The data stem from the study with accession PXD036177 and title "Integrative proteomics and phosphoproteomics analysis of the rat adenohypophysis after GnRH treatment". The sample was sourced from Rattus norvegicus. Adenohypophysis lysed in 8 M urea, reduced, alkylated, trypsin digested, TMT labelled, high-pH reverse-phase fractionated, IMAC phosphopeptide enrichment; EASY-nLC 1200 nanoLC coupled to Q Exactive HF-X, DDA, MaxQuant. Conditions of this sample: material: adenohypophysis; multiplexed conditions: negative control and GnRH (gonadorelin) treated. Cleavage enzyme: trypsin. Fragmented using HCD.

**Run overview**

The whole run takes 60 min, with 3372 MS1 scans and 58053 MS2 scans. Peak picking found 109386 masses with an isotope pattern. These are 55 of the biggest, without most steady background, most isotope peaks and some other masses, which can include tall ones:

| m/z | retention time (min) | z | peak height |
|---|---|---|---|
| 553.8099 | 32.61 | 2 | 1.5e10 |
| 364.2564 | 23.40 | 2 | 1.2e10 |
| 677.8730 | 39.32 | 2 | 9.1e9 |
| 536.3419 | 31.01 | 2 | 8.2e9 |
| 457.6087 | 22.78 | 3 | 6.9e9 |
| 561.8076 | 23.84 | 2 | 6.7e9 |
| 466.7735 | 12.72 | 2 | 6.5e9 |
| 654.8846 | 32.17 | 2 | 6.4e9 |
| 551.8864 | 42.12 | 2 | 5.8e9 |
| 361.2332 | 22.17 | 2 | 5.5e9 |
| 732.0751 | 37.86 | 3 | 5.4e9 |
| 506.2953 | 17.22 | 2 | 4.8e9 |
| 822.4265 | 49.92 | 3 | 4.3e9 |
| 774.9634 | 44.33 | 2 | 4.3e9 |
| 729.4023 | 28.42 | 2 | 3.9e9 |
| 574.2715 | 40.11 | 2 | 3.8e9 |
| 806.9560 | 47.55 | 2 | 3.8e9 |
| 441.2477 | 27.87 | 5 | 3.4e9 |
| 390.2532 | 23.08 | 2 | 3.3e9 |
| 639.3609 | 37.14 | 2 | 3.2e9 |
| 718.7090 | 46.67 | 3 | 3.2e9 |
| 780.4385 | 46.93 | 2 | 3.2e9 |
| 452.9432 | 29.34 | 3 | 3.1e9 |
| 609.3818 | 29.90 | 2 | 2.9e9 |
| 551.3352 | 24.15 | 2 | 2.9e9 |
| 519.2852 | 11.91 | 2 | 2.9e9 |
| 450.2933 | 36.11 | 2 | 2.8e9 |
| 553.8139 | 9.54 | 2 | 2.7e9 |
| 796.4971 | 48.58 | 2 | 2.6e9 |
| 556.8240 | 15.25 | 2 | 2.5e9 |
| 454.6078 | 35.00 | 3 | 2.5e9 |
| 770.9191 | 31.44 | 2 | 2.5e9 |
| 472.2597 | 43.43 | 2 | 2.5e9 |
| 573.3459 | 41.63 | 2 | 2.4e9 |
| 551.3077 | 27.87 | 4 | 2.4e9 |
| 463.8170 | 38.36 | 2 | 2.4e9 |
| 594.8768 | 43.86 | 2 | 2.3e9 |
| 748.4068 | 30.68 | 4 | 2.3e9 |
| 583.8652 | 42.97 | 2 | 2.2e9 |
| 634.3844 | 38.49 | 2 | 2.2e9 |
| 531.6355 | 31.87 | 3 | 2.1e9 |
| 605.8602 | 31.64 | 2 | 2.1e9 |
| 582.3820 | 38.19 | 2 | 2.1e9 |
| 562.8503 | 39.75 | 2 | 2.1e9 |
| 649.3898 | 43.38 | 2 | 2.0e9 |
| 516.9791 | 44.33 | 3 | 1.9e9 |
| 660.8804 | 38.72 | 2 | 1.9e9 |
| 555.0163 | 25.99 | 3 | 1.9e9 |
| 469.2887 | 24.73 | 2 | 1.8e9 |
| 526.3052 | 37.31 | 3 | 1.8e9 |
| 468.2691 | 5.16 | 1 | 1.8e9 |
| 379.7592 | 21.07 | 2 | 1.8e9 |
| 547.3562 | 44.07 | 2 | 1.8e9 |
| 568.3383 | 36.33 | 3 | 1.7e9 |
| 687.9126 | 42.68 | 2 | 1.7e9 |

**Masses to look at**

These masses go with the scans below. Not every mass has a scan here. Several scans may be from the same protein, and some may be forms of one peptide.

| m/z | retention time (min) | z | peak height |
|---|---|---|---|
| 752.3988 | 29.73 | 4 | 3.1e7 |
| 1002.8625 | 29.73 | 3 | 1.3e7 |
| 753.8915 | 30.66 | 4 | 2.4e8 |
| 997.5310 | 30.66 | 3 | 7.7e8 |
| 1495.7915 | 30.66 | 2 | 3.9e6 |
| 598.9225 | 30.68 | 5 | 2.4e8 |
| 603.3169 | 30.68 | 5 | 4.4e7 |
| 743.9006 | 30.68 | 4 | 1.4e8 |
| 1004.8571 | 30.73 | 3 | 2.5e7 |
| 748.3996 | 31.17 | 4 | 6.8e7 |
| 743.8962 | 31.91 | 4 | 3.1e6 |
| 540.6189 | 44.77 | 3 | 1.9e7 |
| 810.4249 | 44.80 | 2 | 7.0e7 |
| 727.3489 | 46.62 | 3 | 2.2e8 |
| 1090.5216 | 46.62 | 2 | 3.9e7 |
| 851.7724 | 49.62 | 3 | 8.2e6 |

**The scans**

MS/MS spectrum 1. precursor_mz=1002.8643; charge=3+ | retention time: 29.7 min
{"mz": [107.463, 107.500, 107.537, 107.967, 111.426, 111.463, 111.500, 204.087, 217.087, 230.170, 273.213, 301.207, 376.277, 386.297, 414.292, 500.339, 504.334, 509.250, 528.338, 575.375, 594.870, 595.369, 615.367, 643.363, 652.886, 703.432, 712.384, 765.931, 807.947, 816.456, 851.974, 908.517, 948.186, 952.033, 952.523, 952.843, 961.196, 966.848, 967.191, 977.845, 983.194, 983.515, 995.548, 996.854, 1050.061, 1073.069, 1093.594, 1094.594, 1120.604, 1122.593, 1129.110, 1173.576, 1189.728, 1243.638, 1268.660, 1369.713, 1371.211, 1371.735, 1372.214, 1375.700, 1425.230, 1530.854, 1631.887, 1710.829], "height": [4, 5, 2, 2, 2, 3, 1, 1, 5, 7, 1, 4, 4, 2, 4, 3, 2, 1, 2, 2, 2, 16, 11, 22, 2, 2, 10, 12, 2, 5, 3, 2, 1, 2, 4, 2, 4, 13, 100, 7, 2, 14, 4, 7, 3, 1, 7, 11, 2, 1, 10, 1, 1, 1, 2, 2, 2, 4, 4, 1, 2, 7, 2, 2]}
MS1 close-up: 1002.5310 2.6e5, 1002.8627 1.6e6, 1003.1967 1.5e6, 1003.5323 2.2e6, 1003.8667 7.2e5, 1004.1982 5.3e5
Candidates:
* [+229.1629]-AINDC[+57.0215]P[+15.9949]TSSLATPEDK[+229.1629]EQAQK[+229.1629] 0.75
* anything else 0.25
Source protein: Prolactin (Prl, P01237), if the peptide is right
Explained peaks: y1 (376.28), y2 (504.33), y3 (575.38), y4 (703.43), y6 (1189.73), y6(2+) (595.37), y7(2+) (652.89), y9 (1530.85), y9(2+) (765.93), y10(2+) (816.46), y11(2+) (851.97), y12(2+) (908.52), y13(2+) (952.03), y14(2+) (995.55), b1 (301.21), b2 (414.29), b3 (528.34), b4 (643.36), y10-NH3(2+) (807.95), y16-H2O(2+) (1093.59), a1 (273.21), a2 (386.30), a3 (500.34), a4 (615.37), precursor-H2O(3+) (996.85), tag ion (230.17)

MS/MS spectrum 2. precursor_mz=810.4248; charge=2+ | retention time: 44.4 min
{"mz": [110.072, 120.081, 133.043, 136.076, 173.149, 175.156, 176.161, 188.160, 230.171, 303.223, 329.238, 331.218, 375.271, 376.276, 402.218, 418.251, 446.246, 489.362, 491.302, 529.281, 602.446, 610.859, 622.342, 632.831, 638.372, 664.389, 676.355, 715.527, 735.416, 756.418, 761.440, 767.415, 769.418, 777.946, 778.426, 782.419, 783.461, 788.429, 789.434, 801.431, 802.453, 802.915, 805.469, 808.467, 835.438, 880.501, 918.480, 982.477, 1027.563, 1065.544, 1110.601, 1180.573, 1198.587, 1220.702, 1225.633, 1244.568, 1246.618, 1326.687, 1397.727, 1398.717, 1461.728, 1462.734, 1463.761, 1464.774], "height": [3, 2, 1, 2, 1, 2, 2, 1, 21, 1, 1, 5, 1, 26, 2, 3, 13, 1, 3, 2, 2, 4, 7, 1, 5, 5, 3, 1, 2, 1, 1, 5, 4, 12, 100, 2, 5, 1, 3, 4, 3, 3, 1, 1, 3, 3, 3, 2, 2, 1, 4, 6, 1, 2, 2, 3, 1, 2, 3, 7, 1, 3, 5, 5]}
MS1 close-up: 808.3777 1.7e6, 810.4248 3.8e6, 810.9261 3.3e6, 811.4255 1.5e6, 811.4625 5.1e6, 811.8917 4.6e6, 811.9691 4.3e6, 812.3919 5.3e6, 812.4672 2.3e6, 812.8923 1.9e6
Candidates:
* [+229.1629]-TDM[+15.9949]FIEFDK[+229.1629] 0.99
Source protein: Prolactin (Prl, P01237)
Explained peaks: y1 (376.28), y2 (491.30), y3 (638.37), y4 (767.42), y5 (880.50), y6 (1027.56), b1 (331.22), b2 (446.25), b6 (982.48), b8 (1244.57), y7-CH4SO (1110.60), y8-CH4SO (1225.63), b3-CH4SO (529.28), b4-CH4SO (676.36), b5-CH4SO (789.43), b6-CH4SO (918.48), b7-CH4SO (1065.54), b8-CH4SO (1180.57), a1 (303.22), a2 (418.25), precursor-CH4SO(2+) (778.43), F immonium (120.08), tag ion (230.17)

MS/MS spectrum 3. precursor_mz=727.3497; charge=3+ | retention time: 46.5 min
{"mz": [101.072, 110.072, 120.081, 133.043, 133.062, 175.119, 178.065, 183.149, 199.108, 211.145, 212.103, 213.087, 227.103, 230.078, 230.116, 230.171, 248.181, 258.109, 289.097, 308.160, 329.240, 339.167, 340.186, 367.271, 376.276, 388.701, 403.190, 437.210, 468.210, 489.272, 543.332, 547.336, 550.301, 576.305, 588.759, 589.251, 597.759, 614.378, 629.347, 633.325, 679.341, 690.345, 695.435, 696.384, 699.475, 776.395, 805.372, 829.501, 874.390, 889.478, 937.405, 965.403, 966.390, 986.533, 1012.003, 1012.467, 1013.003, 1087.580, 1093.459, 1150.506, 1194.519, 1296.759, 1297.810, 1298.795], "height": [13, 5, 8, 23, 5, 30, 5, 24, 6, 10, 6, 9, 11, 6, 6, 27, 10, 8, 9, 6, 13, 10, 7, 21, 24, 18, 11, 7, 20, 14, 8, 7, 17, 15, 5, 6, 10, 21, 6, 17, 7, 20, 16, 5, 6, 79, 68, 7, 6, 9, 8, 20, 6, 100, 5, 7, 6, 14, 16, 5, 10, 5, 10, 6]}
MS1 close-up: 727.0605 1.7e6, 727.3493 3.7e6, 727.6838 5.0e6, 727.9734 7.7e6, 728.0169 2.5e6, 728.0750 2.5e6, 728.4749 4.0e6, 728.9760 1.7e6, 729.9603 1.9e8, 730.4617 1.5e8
Candidates:
* [+229.1629]-VC[+57.0215]SGGDC[+57.0215]QTPLPELFDR 0.99
Source protein: Prolactin (Prl, P01237)
Explained peaks: y1 (175.12), y3 (437.21), y4 (550.30), y5 (679.34), y6 (776.40), y6(2+) (388.70), y7 (889.48), y8 (986.53), y9 (1087.58), b1 (329.24), b2 (489.27), b3 (576.31), b4 (633.33), b5 (690.35), b6 (805.37), b7 (965.40), b8 (1093.46), b9 (1194.52), a7 (937.41), int PL-CO (183.15), int TP (199.11), int PL (211.15), int QT-H2O (212.10), int PE (227.10), int GGD (230.08), int QT (230.12), int C[+57.0215]Q (289.10), int LPE (340.19), Q immonium (101.07), F immonium (120.08), C(cam) immonium (133.04), tag ion (230.17)

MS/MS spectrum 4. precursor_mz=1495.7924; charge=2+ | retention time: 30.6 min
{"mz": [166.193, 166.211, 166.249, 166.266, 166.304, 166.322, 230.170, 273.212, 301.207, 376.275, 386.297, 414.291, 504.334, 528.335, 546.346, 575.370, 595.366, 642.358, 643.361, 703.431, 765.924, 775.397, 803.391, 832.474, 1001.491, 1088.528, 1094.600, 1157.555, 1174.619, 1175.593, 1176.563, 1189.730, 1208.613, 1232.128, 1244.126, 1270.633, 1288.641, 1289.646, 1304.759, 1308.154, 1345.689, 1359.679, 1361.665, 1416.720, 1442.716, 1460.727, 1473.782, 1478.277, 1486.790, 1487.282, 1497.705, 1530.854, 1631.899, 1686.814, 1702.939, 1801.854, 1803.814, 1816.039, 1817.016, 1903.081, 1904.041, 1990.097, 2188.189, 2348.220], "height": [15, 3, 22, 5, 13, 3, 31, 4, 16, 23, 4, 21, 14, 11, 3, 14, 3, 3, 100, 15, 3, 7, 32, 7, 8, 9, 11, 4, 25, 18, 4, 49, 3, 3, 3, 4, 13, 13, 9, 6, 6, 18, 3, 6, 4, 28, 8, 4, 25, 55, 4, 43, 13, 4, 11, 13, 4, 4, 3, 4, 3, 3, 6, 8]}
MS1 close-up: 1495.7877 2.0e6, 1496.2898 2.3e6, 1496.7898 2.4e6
Candidates:
* [+229.1629]-AINDC[+57.0215]PTSSLATPEDK[+229.1629]EQAQK[+229.1629] 0.99
Source protein: Prolactin (Prl, P01237)
Explained peaks: y1 (376.28), y2 (504.33), y3 (575.37), y4 (703.43), y5 (832.47), y6 (1189.73), y7 (1304.76), y9 (1530.85), y10 (1631.90), y11 (1702.94), y12 (1816.04), y14 (1990.10), y16 (2188.19), y16(2+) (1094.60), y17 (2348.22), y17(2+) (1174.62), y18(2+) (1232.13), y20(2+) (1345.69), b1 (301.21), b2 (414.29), b3 (528.34), b4 (643.36), b5 (803.39), b7 (1001.49), b8 (1088.53), b10 (1288.64), b11 (1359.68), b12 (1460.73), b14 (1686.81), b15 (1801.85), b18(2+) (1208.61), b19(2+) (1244.13), b20(2+) (1308.15), b9-H2O (1157.56), b10-H2O (1270.63), b12-H2O (1442.72), a1 (273.21), a2 (386.30), a5 (775.40), precursor-H2O(2+) (1486.79), precursor-NH3(2+) (1487.28), tag ion (230.17), b10 iso1 (1289.65)

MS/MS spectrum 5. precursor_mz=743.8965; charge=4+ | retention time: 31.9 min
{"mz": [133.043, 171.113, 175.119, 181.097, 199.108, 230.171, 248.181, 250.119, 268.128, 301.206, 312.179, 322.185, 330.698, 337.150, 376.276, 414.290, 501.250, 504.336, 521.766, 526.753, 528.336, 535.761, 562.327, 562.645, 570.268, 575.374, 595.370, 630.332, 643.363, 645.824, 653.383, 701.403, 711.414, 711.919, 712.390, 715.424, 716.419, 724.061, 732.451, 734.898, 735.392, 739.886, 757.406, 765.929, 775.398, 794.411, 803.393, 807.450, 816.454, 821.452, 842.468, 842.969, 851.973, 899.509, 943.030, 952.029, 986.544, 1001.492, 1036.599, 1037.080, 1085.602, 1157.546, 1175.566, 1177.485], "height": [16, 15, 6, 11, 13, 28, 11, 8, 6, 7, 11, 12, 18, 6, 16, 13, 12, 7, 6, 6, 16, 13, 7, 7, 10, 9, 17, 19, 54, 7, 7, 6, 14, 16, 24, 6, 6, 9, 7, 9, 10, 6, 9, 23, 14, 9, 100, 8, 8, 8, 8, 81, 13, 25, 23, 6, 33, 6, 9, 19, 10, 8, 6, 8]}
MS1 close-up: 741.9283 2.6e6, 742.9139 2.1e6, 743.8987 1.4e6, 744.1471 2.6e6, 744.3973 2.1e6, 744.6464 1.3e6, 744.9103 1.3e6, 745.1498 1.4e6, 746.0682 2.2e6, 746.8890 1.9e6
Compared with scan 4, the neutral mass is about 18.01 Da lighter. Shared peaks include scan 4's b2, b3, b4, b5, b7, y1, y2 and y3. Shifted by that mass, divided by the ion's charge: that scan's y16(2+) to 1085.60.
Candidates:
* [+229.1629]-AINDC[+57.0215]PTSSLAT[-18.0106]PEDK[+229.1629]EQAQK[+229.1629] 0.60
* [+229.1629]-AINDC[+57.0215]PTS[-18.0106]SLATPEDK[+229.1629]EQAQK[+229.1629] 0.20
* anything else 0.20
These differ only in where the modification sits.
Source protein: Prolactin (Prl, P01237), if the peptide is right
Explained peaks for the first candidate: y1 (376.28), y2 (504.34), y3 (575.37), y6(2+) (595.37), y9(2+) (765.93), y10(2+) (807.45), y11(2+) (842.97), y12(2+) (899.51), y13(2+) (943.03), y14(2+) (986.54), y15(2+) (1037.08), y16(2+) (1085.60), y16(3+) (724.06), b1 (301.21), b2 (414.29), b3 (528.34), b4 (643.36), b5 (803.39), b7 (1001.49), b9 (1175.57), b9-H2O (1157.55), a5 (775.40), int PT-CO (171.11), int T[-18.0106]P (181.10), int PT (199.11), C(cam) immonium (133.04), tag ion (230.17)

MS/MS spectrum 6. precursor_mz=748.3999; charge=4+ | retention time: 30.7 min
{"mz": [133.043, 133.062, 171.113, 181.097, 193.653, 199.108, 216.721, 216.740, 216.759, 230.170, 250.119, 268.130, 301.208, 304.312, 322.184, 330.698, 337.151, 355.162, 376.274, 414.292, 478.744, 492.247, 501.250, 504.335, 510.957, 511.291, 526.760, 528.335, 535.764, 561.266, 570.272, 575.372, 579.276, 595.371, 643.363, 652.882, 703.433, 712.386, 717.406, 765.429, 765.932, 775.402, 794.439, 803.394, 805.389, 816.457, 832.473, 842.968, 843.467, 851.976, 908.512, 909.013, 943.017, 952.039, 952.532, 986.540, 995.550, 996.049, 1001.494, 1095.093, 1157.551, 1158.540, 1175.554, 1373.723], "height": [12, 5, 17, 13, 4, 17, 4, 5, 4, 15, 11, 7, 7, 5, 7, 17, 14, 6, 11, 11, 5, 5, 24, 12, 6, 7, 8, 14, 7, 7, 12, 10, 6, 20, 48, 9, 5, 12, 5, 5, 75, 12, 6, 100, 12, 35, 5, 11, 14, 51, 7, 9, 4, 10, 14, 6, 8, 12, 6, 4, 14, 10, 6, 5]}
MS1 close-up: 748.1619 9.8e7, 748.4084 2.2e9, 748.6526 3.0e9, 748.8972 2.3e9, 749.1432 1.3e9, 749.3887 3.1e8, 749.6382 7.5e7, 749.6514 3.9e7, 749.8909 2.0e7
Same neutral mass as scan 4, at another charge and at about the same time. Shared peaks include scan 4's b4, b5, b7, y1, y2, y3, y4 and y5.
Candidates:
* [+229.1629]-AINDC[+57.0215]PTSSLATPEDK[+229.1629]EQAQK[+229.1629] 0.99
Source protein: Prolactin (Prl, P01237)
Explained peaks: y1 (376.27), y2 (504.34), y3 (575.37), y4 (703.43), y5 (832.47), y6(2+) (595.37), y7(2+) (652.88), y8(2+) (717.41), y9(2+) (765.93), y9(3+) (510.96), y10(2+) (816.46), y11(2+) (851.98), y12(2+) (908.51), y13(2+) (952.04), y14(2+) (995.55), b1 (301.21), b2 (414.29), b3 (528.34), b4 (643.36), b5 (803.39), b7 (1001.49), b9 (1175.55), y11-H2O(2+) (842.97), y11-NH3(2+) (843.47), y14-H2O(2+) (986.54), b9-H2O (1157.55), b9-NH3 (1158.54), a5 (775.40), int PT-CO (171.11), int PT-H2O (181.10), int PT (199.11), C(cam) immonium (133.04), tag ion (230.17), y9(3+) iso1 (511.29), y12(2+) iso1 (909.01), y13(2+) iso1 (952.53), y14(2+) iso1 (996.05)

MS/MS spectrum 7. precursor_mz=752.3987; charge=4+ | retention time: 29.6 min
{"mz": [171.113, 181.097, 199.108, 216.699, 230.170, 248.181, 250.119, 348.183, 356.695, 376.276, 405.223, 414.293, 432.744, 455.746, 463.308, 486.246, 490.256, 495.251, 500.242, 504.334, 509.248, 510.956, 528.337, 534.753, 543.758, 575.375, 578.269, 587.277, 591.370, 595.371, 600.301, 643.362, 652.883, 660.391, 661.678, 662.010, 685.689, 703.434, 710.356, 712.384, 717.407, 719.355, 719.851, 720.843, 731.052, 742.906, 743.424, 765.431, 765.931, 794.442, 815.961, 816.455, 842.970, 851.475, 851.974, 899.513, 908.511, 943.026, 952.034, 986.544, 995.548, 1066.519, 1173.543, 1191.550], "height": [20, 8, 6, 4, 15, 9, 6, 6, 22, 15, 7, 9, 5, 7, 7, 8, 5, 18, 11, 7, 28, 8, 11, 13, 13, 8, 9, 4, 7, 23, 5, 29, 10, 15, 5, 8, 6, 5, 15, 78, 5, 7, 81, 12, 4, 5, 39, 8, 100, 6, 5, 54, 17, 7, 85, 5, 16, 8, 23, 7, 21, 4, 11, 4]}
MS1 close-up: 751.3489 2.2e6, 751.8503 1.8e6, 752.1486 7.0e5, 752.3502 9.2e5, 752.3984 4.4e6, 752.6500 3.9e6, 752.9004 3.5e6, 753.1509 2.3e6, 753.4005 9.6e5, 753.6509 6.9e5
Compared with scan 6, this peptide measures about 16.00 Da heavier. Shared peaks include that scan's y8(2+), y9(2+), y9(3+), y10(2+), y11(2+), y12(2+), y13(2+) and y14(2+). Moved by the same mass: scan 6's b9 to 1191.55.
Candidates:
* [+229.1629]-AINDC[+57.0215]P[+15.9949]TSSLATPEDK[+229.1629]EQAQK[+229.1629] 0.75
* anything else 0.25
Source protein: Prolactin (Prl, P01237), if the peptide is right
Explained peaks: y1 (376.28), y2 (504.33), y3 (575.38), y4 (703.43), y6(2+) (595.37), y7(2+) (652.88), y8(2+) (717.41), y9(2+) (765.93), y9(3+) (510.96), y10(2+) (816.46), y11(2+) (851.97), y12(2+) (908.51), y13(2+) (952.03), y14(2+) (995.55), b2 (414.29), b3 (528.34), b4 (643.36), b9 (1191.55), y11-H2O(2+) (842.97), y12-H2O(2+) (899.51), y13-H2O(2+) (943.03), y14-H2O(2+) (986.54), b9-H2O (1173.54), int TP-CO (171.11), int TP-H2O (181.10), int TP (199.11), tag ion (230.17)

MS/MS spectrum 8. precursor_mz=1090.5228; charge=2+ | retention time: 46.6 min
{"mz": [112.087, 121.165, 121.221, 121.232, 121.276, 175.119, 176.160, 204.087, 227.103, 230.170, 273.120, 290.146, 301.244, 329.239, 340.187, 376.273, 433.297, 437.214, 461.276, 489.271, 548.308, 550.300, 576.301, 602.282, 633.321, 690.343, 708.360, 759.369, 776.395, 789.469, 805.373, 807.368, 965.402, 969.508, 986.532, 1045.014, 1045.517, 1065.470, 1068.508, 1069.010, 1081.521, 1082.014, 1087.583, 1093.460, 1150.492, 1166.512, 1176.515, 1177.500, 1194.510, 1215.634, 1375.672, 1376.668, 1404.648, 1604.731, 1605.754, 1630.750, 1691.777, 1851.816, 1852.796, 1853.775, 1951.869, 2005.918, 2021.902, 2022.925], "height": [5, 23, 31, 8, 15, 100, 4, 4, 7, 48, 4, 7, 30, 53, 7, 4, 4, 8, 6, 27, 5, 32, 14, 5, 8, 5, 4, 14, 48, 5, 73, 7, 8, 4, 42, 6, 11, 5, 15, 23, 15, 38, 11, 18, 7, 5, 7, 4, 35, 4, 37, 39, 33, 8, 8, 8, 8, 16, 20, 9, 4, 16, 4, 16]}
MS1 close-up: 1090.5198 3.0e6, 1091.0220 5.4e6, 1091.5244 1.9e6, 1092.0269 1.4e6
The same neutral mass as scan 3, in a different charge state and at about the same time. Recurring here: scan 3's b8, b9, y1, y3, y4, y6, y8 and y9.
Candidates:
* [+229.1629]-VC[+57.0215]SGGDC[+57.0215]QTPLPELFDR 0.99
Source protein: Prolactin (Prl, P01237)
Explained peaks: y1 (175.12), y2 (290.15), y3 (437.21), y4 (550.30), y6 (776.40), y8 (986.53), y9 (1087.58), y10 (1215.63), y11 (1375.67), y14 (1604.73), y15 (1691.78), y16 (1851.82), b1 (329.24), b2 (489.27), b3 (576.30), b4 (633.32), b5 (690.34), b6 (805.37), b7 (965.40), b8 (1093.46), b9 (1194.51), b11 (1404.65), b13 (1630.75), b16 (2005.92), y2-NH3 (273.12), y6-NH3 (759.37), y8-NH3 (969.51), b9-H2O (1176.52), a1 (301.24), a2 (461.28), a3 (548.31), a8 (1065.47), a9 (1166.51), precursor-H2O(2+) (1081.52), precursor-NH3(2+) (1082.01), int PE (227.10), int LPE (340.19), int PELFD (602.28), R-NH3 immonium (112.09), tag ion (230.17), y11 iso1 (1376.67)

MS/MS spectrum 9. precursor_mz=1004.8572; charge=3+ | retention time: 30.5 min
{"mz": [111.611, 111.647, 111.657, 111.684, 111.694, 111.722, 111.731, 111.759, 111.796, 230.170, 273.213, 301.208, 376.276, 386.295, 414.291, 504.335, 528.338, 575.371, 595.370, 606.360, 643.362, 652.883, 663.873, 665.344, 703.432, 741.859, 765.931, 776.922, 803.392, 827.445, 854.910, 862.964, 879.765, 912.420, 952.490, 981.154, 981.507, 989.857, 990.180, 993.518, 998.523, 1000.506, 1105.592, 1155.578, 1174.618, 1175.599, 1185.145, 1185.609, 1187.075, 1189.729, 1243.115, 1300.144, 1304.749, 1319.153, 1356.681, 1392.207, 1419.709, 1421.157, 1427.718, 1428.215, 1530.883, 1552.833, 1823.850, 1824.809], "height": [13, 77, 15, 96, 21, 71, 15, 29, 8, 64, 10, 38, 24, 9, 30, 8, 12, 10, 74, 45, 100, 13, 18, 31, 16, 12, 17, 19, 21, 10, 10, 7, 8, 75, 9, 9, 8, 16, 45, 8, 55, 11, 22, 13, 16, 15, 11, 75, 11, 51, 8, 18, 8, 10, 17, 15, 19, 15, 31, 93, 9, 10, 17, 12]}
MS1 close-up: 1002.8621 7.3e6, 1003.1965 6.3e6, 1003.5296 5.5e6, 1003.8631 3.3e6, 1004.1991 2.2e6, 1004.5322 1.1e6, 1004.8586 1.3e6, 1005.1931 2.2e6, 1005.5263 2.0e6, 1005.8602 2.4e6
Against scan 6, this peptide measures about 21.98 Da heavier. Shared peaks include that scan's b4, b5, y1, y2, y3, y4, y6(2+) and y7(2+). Moved by the same mass, divided by the ion's charge: scan 6's y9(2+) to 776.92, y10(2+) to 827.45, y11(2+) to 862.96.
Candidates:
* [+229.1629]-AINDC[+57.0215]PTSSLATPEDK[+229.1629]EQAQK[+229.1629] with a sodium ion in place of a proton (+21.982 Da) (unlocalised) 0.90
Source protein: Prolactin (Prl, P01237)
Explained peaks: y1 (376.28), y2 (504.34), y3 (575.37), y4 (703.43), y6 (1189.73), y6(2+) (595.37), y7 (1304.75), y7(2+) (652.88), y9 (1552.83), y9(2+) (776.92), y10(2+) (827.45), y11(2+) (862.96), y16(2+) (1105.59), y17(2+) (1185.61), y18(2+) (1243.12), y19(2+) (1300.14), y20(2+) (1356.68), b1 (301.21), b2 (414.29), b3 (528.34), b4 (643.36), b5 (803.39), b15 (1823.85), b17(2+) (1155.58), b20(2+) (1319.15), a1 (273.21), a2 (386.30), tag ion (230.17)

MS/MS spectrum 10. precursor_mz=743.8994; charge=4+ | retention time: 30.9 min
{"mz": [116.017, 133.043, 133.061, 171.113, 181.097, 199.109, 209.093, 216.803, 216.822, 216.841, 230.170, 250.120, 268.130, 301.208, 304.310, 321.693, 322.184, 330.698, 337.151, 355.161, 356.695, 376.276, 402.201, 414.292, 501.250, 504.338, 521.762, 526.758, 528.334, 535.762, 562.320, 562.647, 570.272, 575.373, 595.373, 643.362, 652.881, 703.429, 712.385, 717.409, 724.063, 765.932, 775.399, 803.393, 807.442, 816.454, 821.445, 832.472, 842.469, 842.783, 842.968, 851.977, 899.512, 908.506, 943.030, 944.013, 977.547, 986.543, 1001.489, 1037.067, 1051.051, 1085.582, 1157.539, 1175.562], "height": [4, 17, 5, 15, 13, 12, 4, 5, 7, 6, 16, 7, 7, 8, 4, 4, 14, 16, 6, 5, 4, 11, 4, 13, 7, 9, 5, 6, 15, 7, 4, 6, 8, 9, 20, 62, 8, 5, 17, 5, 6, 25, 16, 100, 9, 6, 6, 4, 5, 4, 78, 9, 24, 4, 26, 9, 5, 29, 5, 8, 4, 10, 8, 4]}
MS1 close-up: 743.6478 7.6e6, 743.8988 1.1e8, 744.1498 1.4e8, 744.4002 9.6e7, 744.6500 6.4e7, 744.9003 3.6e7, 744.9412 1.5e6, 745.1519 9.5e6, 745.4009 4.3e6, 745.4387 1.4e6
Against scan 4, the neutral mass is about 18.00 Da lighter. Shared peaks include scan 4's b4, b5, b7, y1, y2, y3, y4 and y5. Moved by the same mass, divided by the ion's charge: scan 4's y16(2+) to 1085.58.
Candidates:
* [+229.1629]-AINDC[+57.0215]PTSSLAT[-18.0106]PEDK[+229.1629]EQAQK[+229.1629] 0.70
* [+229.1629]-AINDC[+57.0215]PTSS[-18.0106]LATPEDK[+229.1629]EQAQK[+229.1629] 0.05
* [+229.1629]-AINDC[+57.0215]PTS[-18.0106]SLATPEDK[+229.1629]EQAQK[+229.1629] 0.05
* anything else 0.20
These differ only in where the modification sits.
Source protein: Prolactin (Prl, P01237)
Explained peaks for the first candidate: y1 (376.28), y2 (504.34), y3 (575.37), y4 (703.43), y5 (832.47), y6(2+) (595.37), y7(2+) (652.88), y8(2+) (717.41), y9(2+) (765.93), y10(2+) (807.44), y11(2+) (842.97), y11(3+) (562.32), y12(2+) (899.51), y13(2+) (943.03), y14(2+) (986.54), y15(2+) (1037.07), y16(2+) (1085.58), y16(3+) (724.06), b1 (301.21), b2 (414.29), b3 (528.33), b4 (643.36), b5 (803.39), b7 (1001.49), b9 (1175.56), y14-H2O(2+) (977.55), b9-H2O (1157.54), a5 (775.40), int PT-CO (171.11), int T[-18.0106]P (181.10), int PT (199.11), C(cam) immonium (133.04), tag ion (230.17)

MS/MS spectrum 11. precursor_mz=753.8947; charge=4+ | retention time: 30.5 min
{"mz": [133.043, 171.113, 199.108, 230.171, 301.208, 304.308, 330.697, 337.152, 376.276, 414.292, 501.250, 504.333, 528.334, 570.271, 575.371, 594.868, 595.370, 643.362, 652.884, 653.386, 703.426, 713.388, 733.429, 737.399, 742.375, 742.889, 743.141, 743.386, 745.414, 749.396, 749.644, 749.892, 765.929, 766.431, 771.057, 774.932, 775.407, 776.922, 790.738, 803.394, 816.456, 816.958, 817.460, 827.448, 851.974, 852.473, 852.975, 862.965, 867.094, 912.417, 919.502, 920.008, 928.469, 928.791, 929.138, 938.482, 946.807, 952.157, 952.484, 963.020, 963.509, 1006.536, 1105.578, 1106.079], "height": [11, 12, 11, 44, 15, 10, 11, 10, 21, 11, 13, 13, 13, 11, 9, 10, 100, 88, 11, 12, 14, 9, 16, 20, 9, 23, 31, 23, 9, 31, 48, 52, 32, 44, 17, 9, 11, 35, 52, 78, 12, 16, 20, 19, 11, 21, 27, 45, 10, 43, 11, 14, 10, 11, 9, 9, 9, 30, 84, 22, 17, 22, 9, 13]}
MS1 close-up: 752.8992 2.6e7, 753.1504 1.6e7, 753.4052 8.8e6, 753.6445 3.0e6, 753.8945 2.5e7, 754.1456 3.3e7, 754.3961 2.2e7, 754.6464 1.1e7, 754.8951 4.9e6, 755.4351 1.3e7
The same neutral mass as scan 9, in a different charge state and at about the same time. Shared peaks include that scan's y3, y4, y6(2+), y7(2+), y9(2+), y10(2+), y11(2+) and y16(2+).
Candidates:
* [+229.1629]-AINDC[+57.0215]PTSSLATPEDK[+229.1629]EQAQK[+229.1629] with a sodium ion in place of a proton (+21.982 Da) (unlocalised) 0.90
Source protein: Prolactin (Prl, P01237)
Explained peaks: y1 (376.28), y2 (504.33), y3 (575.37), y4 (703.43), y6(2+) (595.37), y7(2+) (652.88), y9(2+) (776.92), y10(2+) (827.45), y11(2+) (862.97), y12(2+) (919.50), y13(2+) (963.02), y14(2+) (1006.54), y16(2+) (1105.58), y16(3+) (737.40), y17(3+) (790.74), y19(3+) (867.09), b1 (301.21), b2 (414.29), b3 (528.33), b4 (643.36), b5 (803.39), precursor-H2O(4+) (749.40), precursor-NH3(4+) (749.64), int PT-CO (171.11), int PT (199.11), C(cam) immonium (133.04), tag ion (230.17), y7(2+) iso1 (653.39), precursor-NH3(4+) iso1 (749.89), y12(2+) iso1 (920.01), y16(2+) iso1 (1106.08)

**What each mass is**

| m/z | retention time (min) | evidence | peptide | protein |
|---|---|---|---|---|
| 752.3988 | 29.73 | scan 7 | [+229.1629]-AINDC[+57.0215]P[+15.9949]TSSLATPEDK[+229.1629]EQAQK[+229.1629] (uncertain) | Prl, if the peptide is right |
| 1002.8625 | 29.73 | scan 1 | [+229.1629]-AINDC[+57.0215]P[+15.9949]TSSLATPEDK[+229.1629]EQAQK[+229.1629] (uncertain) | Prl, if the peptide is right |
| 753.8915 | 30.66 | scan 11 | [+229.1629]-AINDC[+57.0215]PTSSLATPEDK[+229.1629]EQAQK[+229.1629] + a sodium ion in place of a proton (+21.982 Da) (site open) | Prl |
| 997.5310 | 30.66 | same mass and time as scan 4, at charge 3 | [+229.1629]-AINDC[+57.0215]PTSSLATPEDK[+229.1629]EQAQK[+229.1629] | Prl |
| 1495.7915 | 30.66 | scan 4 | [+229.1629]-AINDC[+57.0215]PTSSLATPEDK[+229.1629]EQAQK[+229.1629] | Prl |
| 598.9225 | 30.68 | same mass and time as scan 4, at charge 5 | [+229.1629]-AINDC[+57.0215]PTSSLATPEDK[+229.1629]EQAQK[+229.1629] | Prl |
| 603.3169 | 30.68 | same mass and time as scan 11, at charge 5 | [+229.1629]-AINDC[+57.0215]PTSSLATPEDK[+229.1629]EQAQK[+229.1629] + a sodium ion in place of a proton (+21.982 Da) (site open) | Prl |
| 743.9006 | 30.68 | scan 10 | [+229.1629]-AINDC[+57.0215]PTSSLAT[-18.0106]PEDK[+229.1629]EQAQK[+229.1629] (site uncertain) | Prl |
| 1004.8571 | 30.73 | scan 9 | [+229.1629]-AINDC[+57.0215]PTSSLATPEDK[+229.1629]EQAQK[+229.1629], carrying a sodium ion in place of a proton (+21.982 Da) at an undetermined site | Prl |
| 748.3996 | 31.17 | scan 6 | [+229.1629]-AINDC[+57.0215]PTSSLATPEDK[+229.1629]EQAQK[+229.1629] | Prl |
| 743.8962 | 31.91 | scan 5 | [+229.1629]-AINDC[+57.0215]PTSSLAT[-18.0106]PEDK[+229.1629]EQAQK[+229.1629] (uncertain) | Prl, if the peptide is right |
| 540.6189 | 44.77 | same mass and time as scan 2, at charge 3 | [+229.1629]-TDM[+15.9949]FIEFDK[+229.1629] | Prl |
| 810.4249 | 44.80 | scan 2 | [+229.1629]-TDM[+15.9949]FIEFDK[+229.1629] | Prl |
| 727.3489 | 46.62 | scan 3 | [+229.1629]-VC[+57.0215]SGGDC[+57.0215]QTPLPELFDR | Prl |
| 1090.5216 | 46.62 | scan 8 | [+229.1629]-VC[+57.0215]SGGDC[+57.0215]QTPLPELFDR | Prl |
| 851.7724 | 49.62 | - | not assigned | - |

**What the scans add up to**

- Scans 2, 3, 4, 6, 8, 9, 10 and 11: 3 peptides of Prolactin (Prl, P01237). These scans cover residues 32-48, 61-69 and 81-101 of its 226 residues. Scans 1, 5 and 7 may belong here too.